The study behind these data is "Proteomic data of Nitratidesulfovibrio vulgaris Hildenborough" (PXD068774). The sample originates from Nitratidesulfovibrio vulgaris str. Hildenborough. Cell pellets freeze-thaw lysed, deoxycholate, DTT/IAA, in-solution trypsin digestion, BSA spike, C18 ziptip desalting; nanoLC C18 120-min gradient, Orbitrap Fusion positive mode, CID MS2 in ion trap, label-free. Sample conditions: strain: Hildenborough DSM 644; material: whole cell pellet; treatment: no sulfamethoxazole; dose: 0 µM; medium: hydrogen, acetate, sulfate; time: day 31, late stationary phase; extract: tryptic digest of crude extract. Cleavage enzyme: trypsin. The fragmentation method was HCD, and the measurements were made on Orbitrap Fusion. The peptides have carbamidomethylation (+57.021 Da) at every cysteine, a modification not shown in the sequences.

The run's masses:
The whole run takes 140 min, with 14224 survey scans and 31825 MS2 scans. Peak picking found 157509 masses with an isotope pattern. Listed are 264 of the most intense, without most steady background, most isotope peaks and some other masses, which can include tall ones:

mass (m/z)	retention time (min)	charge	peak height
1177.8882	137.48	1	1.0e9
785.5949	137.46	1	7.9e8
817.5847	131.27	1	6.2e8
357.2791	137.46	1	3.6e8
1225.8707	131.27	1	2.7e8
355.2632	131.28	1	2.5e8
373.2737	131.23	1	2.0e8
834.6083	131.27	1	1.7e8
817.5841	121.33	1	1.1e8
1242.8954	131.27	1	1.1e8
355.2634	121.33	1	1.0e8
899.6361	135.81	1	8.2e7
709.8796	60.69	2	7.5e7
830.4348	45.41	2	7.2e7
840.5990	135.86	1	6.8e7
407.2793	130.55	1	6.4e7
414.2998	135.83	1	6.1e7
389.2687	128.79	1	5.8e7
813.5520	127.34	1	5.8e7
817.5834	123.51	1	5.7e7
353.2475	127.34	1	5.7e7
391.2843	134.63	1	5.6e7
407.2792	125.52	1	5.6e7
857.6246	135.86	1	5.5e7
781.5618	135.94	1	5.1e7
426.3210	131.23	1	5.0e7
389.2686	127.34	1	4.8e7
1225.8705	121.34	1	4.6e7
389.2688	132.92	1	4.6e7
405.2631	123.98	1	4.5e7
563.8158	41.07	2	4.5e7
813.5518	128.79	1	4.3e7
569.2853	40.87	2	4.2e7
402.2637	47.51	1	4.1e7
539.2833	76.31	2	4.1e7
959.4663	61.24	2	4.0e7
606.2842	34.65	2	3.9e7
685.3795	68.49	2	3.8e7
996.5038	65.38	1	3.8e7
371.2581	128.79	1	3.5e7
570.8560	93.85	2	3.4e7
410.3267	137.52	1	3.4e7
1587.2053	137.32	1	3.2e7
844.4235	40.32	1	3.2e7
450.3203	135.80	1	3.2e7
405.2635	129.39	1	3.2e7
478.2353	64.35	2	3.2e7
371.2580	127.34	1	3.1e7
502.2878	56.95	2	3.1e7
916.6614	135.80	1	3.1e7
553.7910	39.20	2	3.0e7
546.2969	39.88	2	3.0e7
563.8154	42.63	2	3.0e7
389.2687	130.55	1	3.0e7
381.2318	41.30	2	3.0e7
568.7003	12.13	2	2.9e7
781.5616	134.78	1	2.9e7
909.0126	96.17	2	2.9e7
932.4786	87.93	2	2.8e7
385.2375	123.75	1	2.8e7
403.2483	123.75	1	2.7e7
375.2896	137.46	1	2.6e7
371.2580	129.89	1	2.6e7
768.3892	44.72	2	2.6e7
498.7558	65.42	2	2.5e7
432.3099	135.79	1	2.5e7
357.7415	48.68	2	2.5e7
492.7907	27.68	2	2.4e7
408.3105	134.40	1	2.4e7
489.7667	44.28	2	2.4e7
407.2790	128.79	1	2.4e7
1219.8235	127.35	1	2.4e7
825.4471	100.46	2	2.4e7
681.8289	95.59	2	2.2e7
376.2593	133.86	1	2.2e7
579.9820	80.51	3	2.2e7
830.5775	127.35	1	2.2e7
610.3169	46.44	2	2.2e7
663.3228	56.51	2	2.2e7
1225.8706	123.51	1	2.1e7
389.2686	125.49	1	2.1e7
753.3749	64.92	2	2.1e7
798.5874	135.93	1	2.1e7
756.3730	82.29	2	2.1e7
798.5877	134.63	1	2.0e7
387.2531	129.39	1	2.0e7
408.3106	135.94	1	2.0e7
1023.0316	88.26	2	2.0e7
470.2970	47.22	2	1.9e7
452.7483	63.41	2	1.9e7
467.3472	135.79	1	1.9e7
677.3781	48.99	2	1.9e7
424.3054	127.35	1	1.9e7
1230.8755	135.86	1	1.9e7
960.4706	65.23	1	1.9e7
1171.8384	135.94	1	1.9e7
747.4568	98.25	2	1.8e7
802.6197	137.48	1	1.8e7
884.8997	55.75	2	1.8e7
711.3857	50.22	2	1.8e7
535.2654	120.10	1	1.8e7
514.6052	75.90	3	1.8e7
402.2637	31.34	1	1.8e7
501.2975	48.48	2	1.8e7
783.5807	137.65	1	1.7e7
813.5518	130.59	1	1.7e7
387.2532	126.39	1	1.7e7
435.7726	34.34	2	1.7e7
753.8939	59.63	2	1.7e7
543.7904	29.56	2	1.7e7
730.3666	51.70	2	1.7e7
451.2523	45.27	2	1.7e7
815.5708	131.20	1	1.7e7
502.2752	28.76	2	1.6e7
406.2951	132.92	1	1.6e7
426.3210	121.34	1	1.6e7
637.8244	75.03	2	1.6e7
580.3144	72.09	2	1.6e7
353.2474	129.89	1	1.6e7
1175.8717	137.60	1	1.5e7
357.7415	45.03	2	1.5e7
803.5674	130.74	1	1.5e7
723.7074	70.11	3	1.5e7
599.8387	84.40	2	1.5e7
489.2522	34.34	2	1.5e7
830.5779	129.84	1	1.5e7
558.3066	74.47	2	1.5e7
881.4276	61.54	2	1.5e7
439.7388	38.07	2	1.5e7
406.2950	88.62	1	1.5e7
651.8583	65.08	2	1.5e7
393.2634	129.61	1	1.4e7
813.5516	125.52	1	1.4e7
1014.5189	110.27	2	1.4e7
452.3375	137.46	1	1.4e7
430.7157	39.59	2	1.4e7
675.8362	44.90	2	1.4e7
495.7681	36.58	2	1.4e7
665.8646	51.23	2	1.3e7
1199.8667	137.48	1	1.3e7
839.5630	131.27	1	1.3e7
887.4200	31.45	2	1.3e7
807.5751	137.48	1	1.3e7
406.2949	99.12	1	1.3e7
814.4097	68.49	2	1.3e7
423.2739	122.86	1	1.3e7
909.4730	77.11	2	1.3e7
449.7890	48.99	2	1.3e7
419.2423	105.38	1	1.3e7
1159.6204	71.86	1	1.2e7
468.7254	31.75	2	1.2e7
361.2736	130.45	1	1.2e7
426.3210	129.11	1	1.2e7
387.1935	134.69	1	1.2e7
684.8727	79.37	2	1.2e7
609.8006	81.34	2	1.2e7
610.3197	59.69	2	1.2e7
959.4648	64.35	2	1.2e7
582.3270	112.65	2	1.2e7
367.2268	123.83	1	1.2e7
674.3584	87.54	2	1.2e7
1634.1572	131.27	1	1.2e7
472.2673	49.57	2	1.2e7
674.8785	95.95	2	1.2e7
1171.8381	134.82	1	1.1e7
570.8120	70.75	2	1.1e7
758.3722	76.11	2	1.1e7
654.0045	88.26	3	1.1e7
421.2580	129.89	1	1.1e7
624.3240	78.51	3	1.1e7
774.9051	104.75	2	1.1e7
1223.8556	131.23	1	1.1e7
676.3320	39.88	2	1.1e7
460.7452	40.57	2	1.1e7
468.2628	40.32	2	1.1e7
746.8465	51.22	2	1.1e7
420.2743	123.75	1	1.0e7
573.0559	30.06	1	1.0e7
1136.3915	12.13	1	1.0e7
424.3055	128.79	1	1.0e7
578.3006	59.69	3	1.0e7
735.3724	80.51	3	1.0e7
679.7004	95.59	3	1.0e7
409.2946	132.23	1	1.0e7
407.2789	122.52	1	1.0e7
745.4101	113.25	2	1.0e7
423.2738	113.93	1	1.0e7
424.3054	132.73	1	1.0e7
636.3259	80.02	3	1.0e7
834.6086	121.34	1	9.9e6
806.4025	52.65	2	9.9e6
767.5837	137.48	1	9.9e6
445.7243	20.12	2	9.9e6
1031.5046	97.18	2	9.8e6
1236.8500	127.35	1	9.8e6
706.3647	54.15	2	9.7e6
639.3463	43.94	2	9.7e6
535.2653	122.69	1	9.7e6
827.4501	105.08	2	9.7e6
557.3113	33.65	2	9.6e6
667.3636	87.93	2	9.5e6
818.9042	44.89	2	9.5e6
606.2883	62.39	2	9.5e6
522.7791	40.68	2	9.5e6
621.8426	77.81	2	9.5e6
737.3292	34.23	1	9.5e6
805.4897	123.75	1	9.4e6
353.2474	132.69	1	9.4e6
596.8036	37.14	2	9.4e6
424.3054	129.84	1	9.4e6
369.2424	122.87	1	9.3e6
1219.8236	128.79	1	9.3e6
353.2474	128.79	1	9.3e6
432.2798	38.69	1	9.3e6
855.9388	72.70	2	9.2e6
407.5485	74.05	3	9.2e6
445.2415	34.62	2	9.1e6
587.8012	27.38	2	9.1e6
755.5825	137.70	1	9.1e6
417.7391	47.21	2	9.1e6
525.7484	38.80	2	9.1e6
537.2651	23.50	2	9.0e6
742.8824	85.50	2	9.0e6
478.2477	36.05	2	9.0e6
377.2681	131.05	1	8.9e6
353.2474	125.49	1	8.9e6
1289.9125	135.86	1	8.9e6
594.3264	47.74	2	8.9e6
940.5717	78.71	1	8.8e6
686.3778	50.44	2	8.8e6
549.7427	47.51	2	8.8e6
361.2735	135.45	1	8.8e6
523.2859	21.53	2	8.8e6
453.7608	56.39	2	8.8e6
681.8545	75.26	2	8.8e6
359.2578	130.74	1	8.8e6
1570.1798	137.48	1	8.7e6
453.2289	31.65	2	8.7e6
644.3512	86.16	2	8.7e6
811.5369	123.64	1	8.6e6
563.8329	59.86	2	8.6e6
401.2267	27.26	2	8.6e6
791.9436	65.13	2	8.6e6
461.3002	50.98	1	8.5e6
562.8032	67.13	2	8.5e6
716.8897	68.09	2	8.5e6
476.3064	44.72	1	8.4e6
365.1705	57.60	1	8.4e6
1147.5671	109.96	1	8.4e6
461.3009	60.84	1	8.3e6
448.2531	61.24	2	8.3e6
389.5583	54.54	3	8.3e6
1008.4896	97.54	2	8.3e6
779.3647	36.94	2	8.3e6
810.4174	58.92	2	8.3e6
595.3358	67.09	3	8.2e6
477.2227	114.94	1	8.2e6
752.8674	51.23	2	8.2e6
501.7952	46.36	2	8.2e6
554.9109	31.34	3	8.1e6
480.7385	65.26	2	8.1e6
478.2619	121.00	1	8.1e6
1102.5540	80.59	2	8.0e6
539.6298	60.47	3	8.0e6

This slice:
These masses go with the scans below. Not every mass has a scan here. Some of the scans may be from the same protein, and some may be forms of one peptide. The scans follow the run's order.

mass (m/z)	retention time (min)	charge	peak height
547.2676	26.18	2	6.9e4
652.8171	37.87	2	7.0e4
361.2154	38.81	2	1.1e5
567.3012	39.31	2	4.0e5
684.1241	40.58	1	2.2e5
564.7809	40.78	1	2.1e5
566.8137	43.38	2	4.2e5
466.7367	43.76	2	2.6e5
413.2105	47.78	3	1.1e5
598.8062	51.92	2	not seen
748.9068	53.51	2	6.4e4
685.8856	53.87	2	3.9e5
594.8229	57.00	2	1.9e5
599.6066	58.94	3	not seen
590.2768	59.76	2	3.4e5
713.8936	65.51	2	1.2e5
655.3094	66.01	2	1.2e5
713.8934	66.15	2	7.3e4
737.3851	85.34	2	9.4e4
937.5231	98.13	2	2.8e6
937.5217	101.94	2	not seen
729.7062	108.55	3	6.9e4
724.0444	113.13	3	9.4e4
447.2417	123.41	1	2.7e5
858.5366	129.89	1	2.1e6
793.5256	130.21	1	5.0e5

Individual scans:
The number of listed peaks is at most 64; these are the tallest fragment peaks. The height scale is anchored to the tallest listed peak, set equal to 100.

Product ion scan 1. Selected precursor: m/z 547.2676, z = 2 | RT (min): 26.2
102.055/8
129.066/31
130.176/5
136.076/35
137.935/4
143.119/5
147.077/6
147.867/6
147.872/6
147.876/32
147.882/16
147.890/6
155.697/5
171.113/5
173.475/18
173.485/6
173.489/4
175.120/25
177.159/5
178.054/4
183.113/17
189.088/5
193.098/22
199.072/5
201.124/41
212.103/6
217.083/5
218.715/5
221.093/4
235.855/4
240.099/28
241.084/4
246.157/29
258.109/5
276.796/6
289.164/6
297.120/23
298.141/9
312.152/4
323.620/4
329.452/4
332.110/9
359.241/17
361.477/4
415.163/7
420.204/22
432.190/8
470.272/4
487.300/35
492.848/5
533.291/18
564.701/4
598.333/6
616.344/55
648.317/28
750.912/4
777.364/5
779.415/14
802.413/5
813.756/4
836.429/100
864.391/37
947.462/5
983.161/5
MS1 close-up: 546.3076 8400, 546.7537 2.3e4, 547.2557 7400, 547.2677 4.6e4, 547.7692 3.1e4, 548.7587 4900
Fragment assignments: a1 = 102.055, imm Y = 136.076, y1 = 175.120, int(GY-CO) = 193.098, int(GY) = 221.093, b2-H2O = 240.099, b2-NH3 = 241.084, y2 = 246.157, b2 = 258.109, b3-H2O = 297.120, y3 = 359.241, y4-NH3 = 470.272, y4 = 487.300, y5-H2O = 598.333, y5 = 616.344, y6 = 779.415, y7 = 836.429, y8-NH3 = 947.462
Putative IDs: {"EQGYEQIAR": "99%"}
Source protein: Nigerythrin (ngr, P30820)
Likely interfering peptide: EVSEDIMNR, charge 2, m/z 546.75; its peaks: y2 = 289.164, y3 = 420.204, y4 = 533.291, y5 = 648.317, y6 = 777.364, y7 = 864.391

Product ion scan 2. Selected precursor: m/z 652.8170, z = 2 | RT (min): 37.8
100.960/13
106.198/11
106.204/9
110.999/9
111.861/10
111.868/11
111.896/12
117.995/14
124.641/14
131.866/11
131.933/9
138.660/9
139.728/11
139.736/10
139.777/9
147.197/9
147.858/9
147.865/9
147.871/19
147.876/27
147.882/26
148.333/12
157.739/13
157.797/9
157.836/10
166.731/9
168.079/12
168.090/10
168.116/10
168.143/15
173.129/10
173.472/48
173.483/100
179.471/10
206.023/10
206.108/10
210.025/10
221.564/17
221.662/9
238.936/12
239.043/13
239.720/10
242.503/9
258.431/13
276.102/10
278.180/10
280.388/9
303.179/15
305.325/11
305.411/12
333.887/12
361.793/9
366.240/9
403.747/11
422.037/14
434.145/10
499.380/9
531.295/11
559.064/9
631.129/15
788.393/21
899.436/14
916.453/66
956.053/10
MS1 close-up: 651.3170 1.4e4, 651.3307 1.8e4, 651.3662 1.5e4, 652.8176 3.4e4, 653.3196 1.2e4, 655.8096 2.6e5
Fragment assignments: b3 = 276.102, y3 = 303.179, y5 = 531.295, y8 = 788.393, y9 = 916.453
Putative IDs: {"GMSIQDAAVEGAR": "90%"}
Source protein: AcrB/AcrD/AcrF family protein (DVU_3248, Q725M1)

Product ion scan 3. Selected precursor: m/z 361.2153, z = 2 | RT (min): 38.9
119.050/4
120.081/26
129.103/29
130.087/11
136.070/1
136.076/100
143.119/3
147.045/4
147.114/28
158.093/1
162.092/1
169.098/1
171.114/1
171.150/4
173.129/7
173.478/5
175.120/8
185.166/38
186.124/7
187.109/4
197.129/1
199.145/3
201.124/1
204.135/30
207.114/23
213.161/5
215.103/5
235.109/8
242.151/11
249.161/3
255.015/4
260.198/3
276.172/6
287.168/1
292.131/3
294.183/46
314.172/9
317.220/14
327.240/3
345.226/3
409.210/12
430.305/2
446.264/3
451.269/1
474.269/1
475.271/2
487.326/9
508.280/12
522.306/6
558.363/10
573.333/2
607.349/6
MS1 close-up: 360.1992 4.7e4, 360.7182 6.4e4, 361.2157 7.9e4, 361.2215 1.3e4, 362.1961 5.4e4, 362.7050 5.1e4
Fragment assignments: y1-H2O = 129.103, y1-NH3 = 130.087, imm Y = 136.076, int(GL-CO) = 143.119, y1 = 147.114, int(GL) = 171.114, y2-H2O = 186.124, y2-NH3 = 187.109, y2 = 204.135, a2 = 207.114, b2 = 235.109, int(AGL) = 242.151, b3 = 292.131, y3 = 317.220, y4 = 430.305, y5 = 487.326, y6 = 558.363
Putative IDs: {"YAGLIGK": "99%"}
Source protein: Valine--tRNA ligase (valS, Q72E47)

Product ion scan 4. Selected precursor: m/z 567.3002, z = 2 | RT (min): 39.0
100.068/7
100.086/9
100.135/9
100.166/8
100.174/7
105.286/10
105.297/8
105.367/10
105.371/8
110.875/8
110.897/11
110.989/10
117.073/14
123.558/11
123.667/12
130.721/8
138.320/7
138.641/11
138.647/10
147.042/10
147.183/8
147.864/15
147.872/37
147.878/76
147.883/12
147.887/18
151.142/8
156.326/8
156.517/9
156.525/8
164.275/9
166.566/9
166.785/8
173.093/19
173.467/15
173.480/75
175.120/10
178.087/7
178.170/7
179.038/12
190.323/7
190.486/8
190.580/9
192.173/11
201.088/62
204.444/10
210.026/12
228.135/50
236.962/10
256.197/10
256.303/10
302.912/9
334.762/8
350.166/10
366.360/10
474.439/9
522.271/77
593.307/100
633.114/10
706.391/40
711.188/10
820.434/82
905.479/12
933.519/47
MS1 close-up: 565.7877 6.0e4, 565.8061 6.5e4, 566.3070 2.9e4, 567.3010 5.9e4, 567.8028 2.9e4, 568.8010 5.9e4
Fragment assignments: a2 = 173.093, y1 = 175.120, b2 = 201.088, y4 = 522.271, y5 = 593.307, y6 = 706.391, y7 = 820.434, y8 = 933.519
Putative IDs: {"AELNIAPSYR": "99%"}
Source protein: Valine--tRNA ligase (valS, Q72E47)

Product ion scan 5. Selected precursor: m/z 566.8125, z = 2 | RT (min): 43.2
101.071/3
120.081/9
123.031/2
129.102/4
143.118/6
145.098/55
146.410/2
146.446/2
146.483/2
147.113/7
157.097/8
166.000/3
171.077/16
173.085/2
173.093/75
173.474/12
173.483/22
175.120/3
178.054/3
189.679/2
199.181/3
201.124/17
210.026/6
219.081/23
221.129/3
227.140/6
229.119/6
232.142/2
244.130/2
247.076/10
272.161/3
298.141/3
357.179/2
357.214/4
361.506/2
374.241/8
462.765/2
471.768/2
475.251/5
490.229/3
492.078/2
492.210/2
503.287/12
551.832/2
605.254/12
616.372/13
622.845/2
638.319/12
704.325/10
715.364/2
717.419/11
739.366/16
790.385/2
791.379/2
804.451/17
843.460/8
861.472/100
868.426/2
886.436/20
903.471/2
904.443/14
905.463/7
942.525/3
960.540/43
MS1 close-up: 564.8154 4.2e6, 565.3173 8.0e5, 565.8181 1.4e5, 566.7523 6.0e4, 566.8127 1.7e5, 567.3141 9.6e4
Fragment assignments: y1-H2O = 129.102, a2 = 145.098, y1 = 147.113, int(VG) = 157.097, b2 = 173.093, int(VGS) = 244.130, b3 = 272.161, int(LEN) = 357.179, y3-NH3 = 357.214, y3 = 374.241, y9-H2O(2+) = 471.768, y4 = 503.287, y5 = 616.372, y6 = 717.419, y7 = 804.451, y8-H2O = 843.460, y8 = 861.472, y9-H2O = 942.525, y9 = 960.540
Putative IDs: {"TAVGSTLENLK": "99%"}
Source protein: Nigerythrin (ngr, P30820)
Likely interfering peptide: DMFTYAQEK, charge 2, m/z 566.75; its peaks: b2 = 247.076, y4 = 475.251, y5 = 638.319, y6 = 739.366, y7 = 886.436

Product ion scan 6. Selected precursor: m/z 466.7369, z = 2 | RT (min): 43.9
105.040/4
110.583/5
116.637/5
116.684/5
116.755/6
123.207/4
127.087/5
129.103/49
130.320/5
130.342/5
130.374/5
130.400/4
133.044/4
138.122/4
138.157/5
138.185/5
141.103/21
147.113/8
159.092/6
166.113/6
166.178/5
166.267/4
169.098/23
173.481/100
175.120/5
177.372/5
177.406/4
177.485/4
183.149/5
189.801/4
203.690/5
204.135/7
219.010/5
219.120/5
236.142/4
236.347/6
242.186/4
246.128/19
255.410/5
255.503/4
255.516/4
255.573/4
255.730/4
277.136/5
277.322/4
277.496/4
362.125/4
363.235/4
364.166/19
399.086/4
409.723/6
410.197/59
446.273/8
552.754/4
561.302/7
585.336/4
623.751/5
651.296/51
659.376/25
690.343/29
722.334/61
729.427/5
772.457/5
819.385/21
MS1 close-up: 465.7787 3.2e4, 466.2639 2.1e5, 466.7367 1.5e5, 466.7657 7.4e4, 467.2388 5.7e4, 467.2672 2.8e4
Fragment assignments: y1-H2O = 129.103, imm C(cam) = 133.044, y1 = 147.113, imm W = 159.092, a2 = 183.149, y2 = 204.135, y3 = 364.166, y7(2+) = 410.197, y5 = 651.296, y6 = 722.334, y7 = 819.385
Putative IDs: {"IPAWTCGK": "99%"}
Source protein: Valine--tRNA ligase (valS, Q72E47)

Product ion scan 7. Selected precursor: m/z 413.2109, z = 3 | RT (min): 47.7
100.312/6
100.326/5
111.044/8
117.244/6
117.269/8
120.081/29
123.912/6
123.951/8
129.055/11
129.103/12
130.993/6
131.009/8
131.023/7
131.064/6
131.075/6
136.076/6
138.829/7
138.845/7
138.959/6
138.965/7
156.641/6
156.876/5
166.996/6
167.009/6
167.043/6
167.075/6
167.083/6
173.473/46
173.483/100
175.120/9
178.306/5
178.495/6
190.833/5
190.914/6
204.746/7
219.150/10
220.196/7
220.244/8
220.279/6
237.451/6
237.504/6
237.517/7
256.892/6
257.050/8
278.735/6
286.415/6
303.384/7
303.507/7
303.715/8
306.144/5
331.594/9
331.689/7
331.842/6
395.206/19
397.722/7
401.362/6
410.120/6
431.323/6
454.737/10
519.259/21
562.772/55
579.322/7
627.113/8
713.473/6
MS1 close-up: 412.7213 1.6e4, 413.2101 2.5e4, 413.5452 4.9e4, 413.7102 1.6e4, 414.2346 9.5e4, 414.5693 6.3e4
Fragment assignments: imm Y = 136.076, y1 = 175.120, y3 = 395.206, y7(2+) = 454.737, y8(2+) = 519.259, y9(2+) = 562.772
Putative IDs: {"LSEDRIEGYR": "99%"}
Source protein: Valine--tRNA ligase (valS, Q72E47)

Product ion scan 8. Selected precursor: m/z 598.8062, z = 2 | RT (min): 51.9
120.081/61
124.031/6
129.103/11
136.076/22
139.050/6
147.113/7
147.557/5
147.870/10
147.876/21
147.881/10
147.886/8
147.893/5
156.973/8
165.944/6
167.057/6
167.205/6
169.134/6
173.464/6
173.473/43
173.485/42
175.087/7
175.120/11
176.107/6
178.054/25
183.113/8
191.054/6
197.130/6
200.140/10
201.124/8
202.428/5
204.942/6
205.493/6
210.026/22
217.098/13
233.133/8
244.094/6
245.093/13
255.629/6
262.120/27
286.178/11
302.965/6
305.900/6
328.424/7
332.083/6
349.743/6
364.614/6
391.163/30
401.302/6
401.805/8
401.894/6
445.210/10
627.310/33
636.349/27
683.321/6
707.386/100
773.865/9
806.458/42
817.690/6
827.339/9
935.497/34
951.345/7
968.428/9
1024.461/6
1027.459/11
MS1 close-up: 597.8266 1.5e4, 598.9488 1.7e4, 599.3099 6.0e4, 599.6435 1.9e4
Fragment assignments: imm F = 120.081, imm Y = 136.076, y1 = 175.120, int(NE) = 244.094, b2-NH3 = 245.093, b2 = 262.120, b3 = 391.163, y5 = 636.349, y6 = 707.386, y7 = 806.458, y8 = 935.497
Putative IDs: {"FNEVAQGLYR": "99%"}
Source protein: Valine--tRNA ligase (valS, Q72E47)

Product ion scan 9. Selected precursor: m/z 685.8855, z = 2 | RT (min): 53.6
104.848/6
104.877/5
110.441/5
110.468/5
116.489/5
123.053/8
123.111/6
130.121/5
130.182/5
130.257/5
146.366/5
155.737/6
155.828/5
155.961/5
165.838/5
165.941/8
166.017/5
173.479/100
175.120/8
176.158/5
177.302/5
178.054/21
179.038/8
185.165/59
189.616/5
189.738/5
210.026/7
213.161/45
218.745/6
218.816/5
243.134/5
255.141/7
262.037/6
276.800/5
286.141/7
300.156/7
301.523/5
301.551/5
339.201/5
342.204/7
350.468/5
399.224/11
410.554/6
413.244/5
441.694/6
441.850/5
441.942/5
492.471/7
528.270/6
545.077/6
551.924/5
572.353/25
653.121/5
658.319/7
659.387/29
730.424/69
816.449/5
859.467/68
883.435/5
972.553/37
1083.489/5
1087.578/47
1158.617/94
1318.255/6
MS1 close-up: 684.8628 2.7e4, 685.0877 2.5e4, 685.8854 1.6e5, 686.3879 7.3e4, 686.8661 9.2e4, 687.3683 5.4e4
Fragment assignments: y1 = 175.120, a2 = 185.165, b2 = 213.161, int(LE) = 243.134, int(VAD) = 286.141, int(ADL) = 300.156, b4 = 399.224, y5 = 572.353, y6 = 659.387, y7 = 730.424, y8 = 859.467, y9 = 972.553, y10 = 1087.578, y11 = 1158.617
Putative IDs: {"IVADLEASGQLVR": "99%"}
Source protein: Valine--tRNA ligase (valS, Q72E47)

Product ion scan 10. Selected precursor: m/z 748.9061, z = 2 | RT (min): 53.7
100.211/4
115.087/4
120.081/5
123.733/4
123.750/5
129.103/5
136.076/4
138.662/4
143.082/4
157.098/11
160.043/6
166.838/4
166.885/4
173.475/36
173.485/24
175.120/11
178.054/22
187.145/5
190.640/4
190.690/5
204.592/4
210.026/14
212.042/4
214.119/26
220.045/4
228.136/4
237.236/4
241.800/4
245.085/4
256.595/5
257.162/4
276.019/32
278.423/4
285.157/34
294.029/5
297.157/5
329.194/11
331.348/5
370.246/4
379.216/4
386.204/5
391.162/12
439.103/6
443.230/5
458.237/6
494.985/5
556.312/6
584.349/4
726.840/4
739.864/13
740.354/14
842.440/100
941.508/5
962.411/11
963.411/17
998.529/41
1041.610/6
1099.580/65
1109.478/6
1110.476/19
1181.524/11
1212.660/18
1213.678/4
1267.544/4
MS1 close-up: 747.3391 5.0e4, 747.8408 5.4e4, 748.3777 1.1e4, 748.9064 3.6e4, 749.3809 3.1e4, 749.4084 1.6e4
Fragment assignments: a2 = 115.087, int(GV-CO) = 129.103, b2 = 143.082, int(GV) = 157.098, y1 = 175.120, b3 = 214.119, a4 = 257.162, b4 = 285.157, b7 = 556.312, y8 = 842.440, y9 = 941.508, y10 = 998.529, y11 = 1099.580, y12 = 1212.660
Putative IDs: {"AAAAITGVPAEEALGR": "99%"}
Source protein: Sigma-54 dependent transcriptional regulator (DVU_2106, Q72A91)

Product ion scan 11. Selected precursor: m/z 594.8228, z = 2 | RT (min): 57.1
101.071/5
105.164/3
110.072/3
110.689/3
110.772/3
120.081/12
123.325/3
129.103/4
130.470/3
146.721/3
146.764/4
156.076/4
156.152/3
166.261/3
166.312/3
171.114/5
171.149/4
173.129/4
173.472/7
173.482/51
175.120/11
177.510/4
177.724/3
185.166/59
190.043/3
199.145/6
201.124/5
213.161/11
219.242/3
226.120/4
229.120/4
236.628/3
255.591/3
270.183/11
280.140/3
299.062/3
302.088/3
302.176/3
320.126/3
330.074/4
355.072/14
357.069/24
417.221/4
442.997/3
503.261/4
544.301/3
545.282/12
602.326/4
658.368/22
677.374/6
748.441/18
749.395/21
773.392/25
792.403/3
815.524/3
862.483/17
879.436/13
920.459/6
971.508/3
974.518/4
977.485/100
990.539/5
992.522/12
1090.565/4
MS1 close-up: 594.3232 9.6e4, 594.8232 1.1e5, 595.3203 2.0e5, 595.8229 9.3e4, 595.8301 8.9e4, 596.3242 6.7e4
Fragment assignments: imm Q = 101.071, imm F = 120.081, a2 = 171.114, y1 = 175.120, y4 = 503.261, y9(2+) = 544.301, y5 = 602.326, y6 = 749.395, y7 = 862.483, y8 = 990.539
Putative IDs: {"TPQLFVNVDR": "90%"}
Source protein: AcrB/AcrD/AcrF family protein (DVU_3248, Q725M1)
Likely interfering peptide: VIGFDIQQNR, charge 2, m/z 595.32; its peaks: b2 = 213.161, b3 = 270.183, y3 = 417.221, y4 = 545.282, y5 = 658.368, y6 = 773.392, y7 = 920.459, y8 = 977.485, y9 = 1090.565

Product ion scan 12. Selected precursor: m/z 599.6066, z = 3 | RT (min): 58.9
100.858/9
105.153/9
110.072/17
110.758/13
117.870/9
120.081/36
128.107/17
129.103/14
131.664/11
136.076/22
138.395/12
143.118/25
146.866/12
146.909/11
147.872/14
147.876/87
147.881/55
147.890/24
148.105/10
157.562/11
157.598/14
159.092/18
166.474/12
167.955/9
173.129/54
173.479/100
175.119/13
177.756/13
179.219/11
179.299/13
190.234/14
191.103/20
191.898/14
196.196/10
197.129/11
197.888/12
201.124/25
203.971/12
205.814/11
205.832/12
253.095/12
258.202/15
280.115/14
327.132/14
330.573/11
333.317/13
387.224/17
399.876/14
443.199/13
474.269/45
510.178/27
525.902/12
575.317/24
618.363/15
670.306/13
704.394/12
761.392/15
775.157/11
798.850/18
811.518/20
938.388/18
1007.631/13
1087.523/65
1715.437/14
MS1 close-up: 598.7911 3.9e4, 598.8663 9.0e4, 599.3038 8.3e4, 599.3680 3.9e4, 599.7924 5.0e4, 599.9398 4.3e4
Fragment assignments: imm H = 110.072, imm W = 159.092, a2 = 173.129, y1 = 175.119, b2 = 201.124, int(DPN) = 327.132, y4 = 474.269, int(PCHD) = 510.178, y5 = 575.317, y11(2+) = 670.306, y6 = 761.392, y13(2+) = 798.850, y9 = 1087.523
Putative IDs: {"VTPCHDPNDWTLGER": "99%"}
Source protein: Valine--tRNA ligase (valS, Q72E47)

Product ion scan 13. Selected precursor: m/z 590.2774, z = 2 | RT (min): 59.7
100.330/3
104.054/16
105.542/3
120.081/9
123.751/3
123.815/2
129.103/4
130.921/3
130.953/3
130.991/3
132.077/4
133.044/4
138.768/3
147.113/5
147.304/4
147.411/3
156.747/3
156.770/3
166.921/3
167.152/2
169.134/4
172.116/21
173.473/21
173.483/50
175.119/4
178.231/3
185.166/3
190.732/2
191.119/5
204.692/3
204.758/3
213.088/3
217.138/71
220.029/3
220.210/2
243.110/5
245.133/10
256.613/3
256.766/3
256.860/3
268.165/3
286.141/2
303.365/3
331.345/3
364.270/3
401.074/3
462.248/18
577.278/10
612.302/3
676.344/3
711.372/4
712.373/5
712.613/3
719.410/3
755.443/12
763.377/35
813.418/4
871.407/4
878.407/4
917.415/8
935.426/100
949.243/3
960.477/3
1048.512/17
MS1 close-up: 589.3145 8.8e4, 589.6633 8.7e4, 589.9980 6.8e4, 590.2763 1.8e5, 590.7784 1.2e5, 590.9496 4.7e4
Fragment assignments: imm M = 104.054, y1 = 175.119, a2 = 217.138, b2 = 245.133, int(LGD) = 286.141, y3 = 462.248, y4 = 577.278, y5 = 676.344, y6 = 763.377, y7 = 878.407, y8-H2O = 917.415, y8 = 935.426, y9 = 1048.512
Putative IDs: {"MLGDSVDWTR": "99%"}
Source protein: Valine--tRNA ligase (valS, Q72E47)

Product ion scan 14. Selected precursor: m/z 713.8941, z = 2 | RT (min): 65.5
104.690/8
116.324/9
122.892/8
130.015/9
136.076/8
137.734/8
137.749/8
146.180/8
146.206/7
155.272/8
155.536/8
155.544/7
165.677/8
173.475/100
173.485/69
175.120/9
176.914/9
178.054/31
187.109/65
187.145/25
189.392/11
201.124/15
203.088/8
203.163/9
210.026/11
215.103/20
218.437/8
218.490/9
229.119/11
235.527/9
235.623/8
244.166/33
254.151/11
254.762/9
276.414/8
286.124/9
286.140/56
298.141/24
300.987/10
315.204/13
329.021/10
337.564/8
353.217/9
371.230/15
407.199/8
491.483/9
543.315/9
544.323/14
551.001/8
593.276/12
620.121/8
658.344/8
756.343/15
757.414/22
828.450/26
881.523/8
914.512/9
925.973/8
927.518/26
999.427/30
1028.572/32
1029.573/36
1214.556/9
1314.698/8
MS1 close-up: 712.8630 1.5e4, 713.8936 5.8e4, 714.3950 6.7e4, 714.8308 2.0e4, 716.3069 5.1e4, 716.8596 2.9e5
Fragment assignments: a2 = 201.124, b2 = 229.119, y2 = 244.166, b3 = 286.140, int(EAP) = 298.141, y3 = 315.204, int(GLTV) = 371.230, y5 = 543.315, y6 = 658.344, y7 = 757.414, y8 = 828.450, y9 = 927.518, y10 = 1028.572, y10+i = 1029.573
Putative IDs: {"LDGLTVAVDVEAPK": "99%"}
Source protein: Valine--tRNA ligase (valS, Q72E47)

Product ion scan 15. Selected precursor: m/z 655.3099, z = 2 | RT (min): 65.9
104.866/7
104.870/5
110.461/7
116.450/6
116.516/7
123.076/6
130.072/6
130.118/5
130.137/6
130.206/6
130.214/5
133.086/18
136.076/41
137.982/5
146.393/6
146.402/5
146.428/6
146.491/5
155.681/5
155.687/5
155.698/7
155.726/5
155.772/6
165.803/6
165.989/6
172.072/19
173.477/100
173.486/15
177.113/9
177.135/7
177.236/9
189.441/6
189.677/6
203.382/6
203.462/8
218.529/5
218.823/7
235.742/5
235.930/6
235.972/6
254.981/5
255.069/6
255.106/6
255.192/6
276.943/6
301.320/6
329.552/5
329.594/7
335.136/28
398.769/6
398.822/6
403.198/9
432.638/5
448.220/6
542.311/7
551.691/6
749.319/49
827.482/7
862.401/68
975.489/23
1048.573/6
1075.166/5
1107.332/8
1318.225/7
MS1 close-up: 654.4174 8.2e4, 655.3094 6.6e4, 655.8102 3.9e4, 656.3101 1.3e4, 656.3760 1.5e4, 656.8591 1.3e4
Fragment assignments: imm Y = 136.076, b2 = 172.072, b3 = 335.136, b4 = 448.220, y5 = 749.319, y6 = 862.401, y7 = 975.489
Putative IDs: {"GNYIINWCNR": "90%"}
Source protein: Valine--tRNA ligase (valS, Q72E47)

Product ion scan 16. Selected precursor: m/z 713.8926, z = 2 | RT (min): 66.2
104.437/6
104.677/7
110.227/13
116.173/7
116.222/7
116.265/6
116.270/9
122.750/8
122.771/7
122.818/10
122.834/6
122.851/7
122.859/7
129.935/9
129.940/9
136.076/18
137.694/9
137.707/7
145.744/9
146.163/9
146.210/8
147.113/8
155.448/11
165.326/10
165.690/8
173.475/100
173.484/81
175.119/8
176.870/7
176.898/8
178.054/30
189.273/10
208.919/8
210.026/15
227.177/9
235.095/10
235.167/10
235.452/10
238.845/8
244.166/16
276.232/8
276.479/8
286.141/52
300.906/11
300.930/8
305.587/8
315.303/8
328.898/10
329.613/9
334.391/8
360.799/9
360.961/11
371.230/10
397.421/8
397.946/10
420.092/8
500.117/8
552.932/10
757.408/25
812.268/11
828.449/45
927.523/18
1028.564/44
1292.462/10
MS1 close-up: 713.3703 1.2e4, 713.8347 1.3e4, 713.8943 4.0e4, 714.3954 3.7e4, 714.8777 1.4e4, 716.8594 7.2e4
The same precursor as scan 14. The peaks in common include scan 14's b3, y2, y7, y8, y9 and y10.
Fragment assignments: y1 = 147.113, y2 = 244.166, b3 = 286.141, int(GLTV) = 371.230, y7 = 757.408, y8 = 828.449, y9 = 927.523, y10 = 1028.564
Putative IDs: {"LDGLTVAVDVEAPK": "99%"}
Source protein: Valine--tRNA ligase (valS, Q72E47)

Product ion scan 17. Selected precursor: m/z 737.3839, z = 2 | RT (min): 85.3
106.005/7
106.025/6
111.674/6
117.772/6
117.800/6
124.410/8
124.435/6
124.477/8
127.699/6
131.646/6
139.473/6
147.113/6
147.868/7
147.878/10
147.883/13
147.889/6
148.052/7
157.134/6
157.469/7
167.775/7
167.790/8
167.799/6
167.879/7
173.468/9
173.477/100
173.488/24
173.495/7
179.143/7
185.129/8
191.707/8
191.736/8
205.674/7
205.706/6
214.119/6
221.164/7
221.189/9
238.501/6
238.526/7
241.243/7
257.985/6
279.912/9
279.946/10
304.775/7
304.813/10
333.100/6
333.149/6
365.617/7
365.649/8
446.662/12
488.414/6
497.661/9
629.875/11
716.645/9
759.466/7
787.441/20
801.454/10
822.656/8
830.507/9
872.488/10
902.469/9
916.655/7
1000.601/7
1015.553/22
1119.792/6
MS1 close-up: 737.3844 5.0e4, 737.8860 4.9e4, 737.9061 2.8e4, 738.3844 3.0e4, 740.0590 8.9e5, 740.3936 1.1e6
Fragment assignments: y1 = 147.113, y7 = 787.441, y8 = 902.469, y9 = 1015.553
Putative IDs: {"STGNVIDPLAMIDK": "80%", "something else": "20%"}
Source protein: Valine--tRNA ligase (valS, Q72E47), if the peptide is right

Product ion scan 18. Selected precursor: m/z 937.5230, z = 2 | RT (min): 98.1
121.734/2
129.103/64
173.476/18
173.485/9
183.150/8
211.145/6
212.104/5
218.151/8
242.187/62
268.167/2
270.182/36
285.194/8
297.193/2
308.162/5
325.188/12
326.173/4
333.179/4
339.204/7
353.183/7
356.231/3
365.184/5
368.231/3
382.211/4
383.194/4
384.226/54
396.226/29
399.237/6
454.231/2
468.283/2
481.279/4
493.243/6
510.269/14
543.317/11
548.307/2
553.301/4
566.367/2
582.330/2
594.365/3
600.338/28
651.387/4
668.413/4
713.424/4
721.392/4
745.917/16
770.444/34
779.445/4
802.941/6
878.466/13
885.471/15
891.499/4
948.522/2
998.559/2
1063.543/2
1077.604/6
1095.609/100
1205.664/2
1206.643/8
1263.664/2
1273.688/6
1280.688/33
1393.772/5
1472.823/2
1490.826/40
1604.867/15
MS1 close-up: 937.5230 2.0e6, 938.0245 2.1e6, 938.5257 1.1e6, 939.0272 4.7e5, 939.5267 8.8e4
Fragment assignments: none
Putative IDs: no reliable match

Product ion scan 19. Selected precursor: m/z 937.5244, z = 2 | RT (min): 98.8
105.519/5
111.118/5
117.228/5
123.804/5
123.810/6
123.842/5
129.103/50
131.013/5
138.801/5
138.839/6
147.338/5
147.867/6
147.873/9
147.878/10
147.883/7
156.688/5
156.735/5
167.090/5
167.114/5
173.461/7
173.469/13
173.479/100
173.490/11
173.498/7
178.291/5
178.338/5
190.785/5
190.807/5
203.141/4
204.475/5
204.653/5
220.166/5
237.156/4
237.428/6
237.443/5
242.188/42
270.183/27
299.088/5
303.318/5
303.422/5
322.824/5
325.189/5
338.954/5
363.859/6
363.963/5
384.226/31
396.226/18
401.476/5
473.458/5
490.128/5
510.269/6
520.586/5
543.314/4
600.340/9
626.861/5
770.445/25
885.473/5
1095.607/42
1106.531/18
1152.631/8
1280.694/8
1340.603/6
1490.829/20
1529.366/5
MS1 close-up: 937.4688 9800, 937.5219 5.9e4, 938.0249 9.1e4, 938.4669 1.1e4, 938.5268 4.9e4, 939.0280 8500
Fragment assignments: y1-H2O = 129.103, b2 = 242.188, y8 = 770.445
Putative IDs: {"KLANESFVSKAPADVVAK": "40%", "something else": "60%"}
Source protein: Valine--tRNA ligase (valS, Q72E47), if the peptide is right

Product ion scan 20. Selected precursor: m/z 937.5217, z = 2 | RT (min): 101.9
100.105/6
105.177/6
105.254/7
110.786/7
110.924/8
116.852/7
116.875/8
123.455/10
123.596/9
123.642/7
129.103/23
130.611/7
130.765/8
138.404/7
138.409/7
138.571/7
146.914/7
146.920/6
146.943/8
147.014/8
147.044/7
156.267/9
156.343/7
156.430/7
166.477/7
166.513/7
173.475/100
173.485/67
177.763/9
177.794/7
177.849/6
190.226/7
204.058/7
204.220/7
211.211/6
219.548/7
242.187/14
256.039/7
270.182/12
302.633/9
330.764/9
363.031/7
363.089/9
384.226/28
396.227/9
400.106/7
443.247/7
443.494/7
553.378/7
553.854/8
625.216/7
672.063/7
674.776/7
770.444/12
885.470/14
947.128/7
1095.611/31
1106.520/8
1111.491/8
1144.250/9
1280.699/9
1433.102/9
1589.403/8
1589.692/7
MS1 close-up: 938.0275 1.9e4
Fragment assignments: y1-H2O = 129.103, b2 = 242.187, y8 = 770.444
Putative IDs: {"KLANESFVSKAPADVVAK": "60%", "something else": "40%"}
Source protein: Valine--tRNA ligase (valS, Q72E47), if the peptide is right

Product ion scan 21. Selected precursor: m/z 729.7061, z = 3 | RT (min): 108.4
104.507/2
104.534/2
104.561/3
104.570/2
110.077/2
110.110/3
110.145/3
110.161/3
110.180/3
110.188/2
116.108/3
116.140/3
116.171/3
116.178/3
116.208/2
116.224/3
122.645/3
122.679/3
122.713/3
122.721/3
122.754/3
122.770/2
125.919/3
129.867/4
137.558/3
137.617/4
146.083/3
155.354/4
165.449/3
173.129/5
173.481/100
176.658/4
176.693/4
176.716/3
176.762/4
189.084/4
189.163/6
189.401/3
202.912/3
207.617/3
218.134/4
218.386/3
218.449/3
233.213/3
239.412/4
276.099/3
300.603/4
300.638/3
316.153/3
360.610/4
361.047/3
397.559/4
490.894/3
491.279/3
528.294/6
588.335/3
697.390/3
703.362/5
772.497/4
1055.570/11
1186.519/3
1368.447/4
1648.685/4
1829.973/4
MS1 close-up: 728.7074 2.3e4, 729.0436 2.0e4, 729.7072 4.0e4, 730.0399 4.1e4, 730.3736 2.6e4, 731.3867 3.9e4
Fragment assignments: y10(2+) = 528.294, y5 = 588.335, y6 = 703.362, y10 = 1055.570
Putative IDs: {"FSLMNLPEEAPAALDLDNVK": "60%", "something else": "40%"}
Source protein: Valine--tRNA ligase (valS, Q72E47), if the peptide is right

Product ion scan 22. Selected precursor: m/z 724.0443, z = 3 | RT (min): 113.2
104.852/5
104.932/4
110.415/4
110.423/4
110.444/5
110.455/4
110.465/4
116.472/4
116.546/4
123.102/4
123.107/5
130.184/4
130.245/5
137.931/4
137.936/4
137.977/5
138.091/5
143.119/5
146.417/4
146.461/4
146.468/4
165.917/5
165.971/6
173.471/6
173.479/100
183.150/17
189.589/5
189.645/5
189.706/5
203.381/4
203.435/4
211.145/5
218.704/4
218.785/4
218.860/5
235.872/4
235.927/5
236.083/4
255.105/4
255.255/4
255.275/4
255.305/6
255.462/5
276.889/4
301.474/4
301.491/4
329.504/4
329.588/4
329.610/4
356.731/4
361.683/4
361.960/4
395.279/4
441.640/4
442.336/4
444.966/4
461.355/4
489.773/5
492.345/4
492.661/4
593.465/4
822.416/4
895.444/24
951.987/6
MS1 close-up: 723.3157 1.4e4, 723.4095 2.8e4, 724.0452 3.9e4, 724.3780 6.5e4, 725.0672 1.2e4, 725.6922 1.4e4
Fragment assignments: a2 = 143.119, y9(2+) = 489.773, y16(2+) = 895.444, y17(2+) = 951.987
Putative IDs: {"AVPLFADTYVDREFGTGALK": "60%", "something else": "40%"}
Source protein: Valine--tRNA ligase (valS, Q72E47), if the peptide is right

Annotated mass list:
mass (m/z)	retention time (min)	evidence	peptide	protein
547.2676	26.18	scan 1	EQGYEQIAR	ngr
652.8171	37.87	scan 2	GMSIQDAAVEGAR	AcrB/AcrD/AcrF family protein (Q725M1)
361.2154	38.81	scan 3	YAGLIGK	valS
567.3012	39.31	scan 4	AELNIAPSYR	valS
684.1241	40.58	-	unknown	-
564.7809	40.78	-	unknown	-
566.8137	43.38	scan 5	TAVGSTLENLK	ngr
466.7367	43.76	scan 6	IPAWTCGK	valS
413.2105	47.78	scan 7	LSEDRIEGYR	valS
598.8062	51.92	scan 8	FNEVAQGLYR	valS
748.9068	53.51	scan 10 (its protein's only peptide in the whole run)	AAAAITGVPAEEALGR	Sigma-54 dependent transcriptional regulator (Q72A91) (rests on one peptide)
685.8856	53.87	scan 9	IVADLEASGQLVR	valS
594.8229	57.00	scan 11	TPQLFVNVDR	AcrB/AcrD/AcrF family protein (Q725M1)
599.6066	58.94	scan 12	VTPCHDPNDWTLGER	valS
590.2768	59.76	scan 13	MLGDSVDWTR	valS
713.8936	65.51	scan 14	LDGLTVAVDVEAPK	valS
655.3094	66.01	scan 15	GNYIINWCNR	valS
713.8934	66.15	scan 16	LDGLTVAVDVEAPK	valS
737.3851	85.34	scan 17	STGNVIDPLAMIDK (uncertain)	valS, if the peptide is right
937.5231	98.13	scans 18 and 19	KLANESFVSKAPADVVAK (only a guess)	valS, if the peptide is right
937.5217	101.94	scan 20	KLANESFVSKAPADVVAK (uncertain)	valS, if the peptide is right
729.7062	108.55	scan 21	FSLMNLPEEAPAALDLDNVK (uncertain)	valS, if the peptide is right
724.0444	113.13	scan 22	AVPLFADTYVDREFGTGALK (uncertain)	valS, if the peptide is right
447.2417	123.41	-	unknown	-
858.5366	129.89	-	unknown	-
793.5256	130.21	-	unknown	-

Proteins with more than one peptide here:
- Scans 1 and 5: 2 peptides of Nigerythrin (ngr, P30820). These scans cover residues 24-34 and 56-64 of its 202 residues.
- Scans 2 and 11: 2 peptides of AcrB/AcrD/AcrF family protein (DVU_3248, Q725M1). These scans cover residues 720-729 and 954-966 of its 1047 residues.
- Scans 3, 4, 6, 7, 8, 9, 12, 13, 14, 15 and 16: 10 peptides of Valine--tRNA ligase (valS, Q72E47). These scans cover residues 135-144, 173-182, 240-246, 276-290, 324-336, 414-421, 564-573, 631-640, 742-751 and 780-793 of its 884 residues. Scans 17, 19, 20, 21 and 22 may belong here too.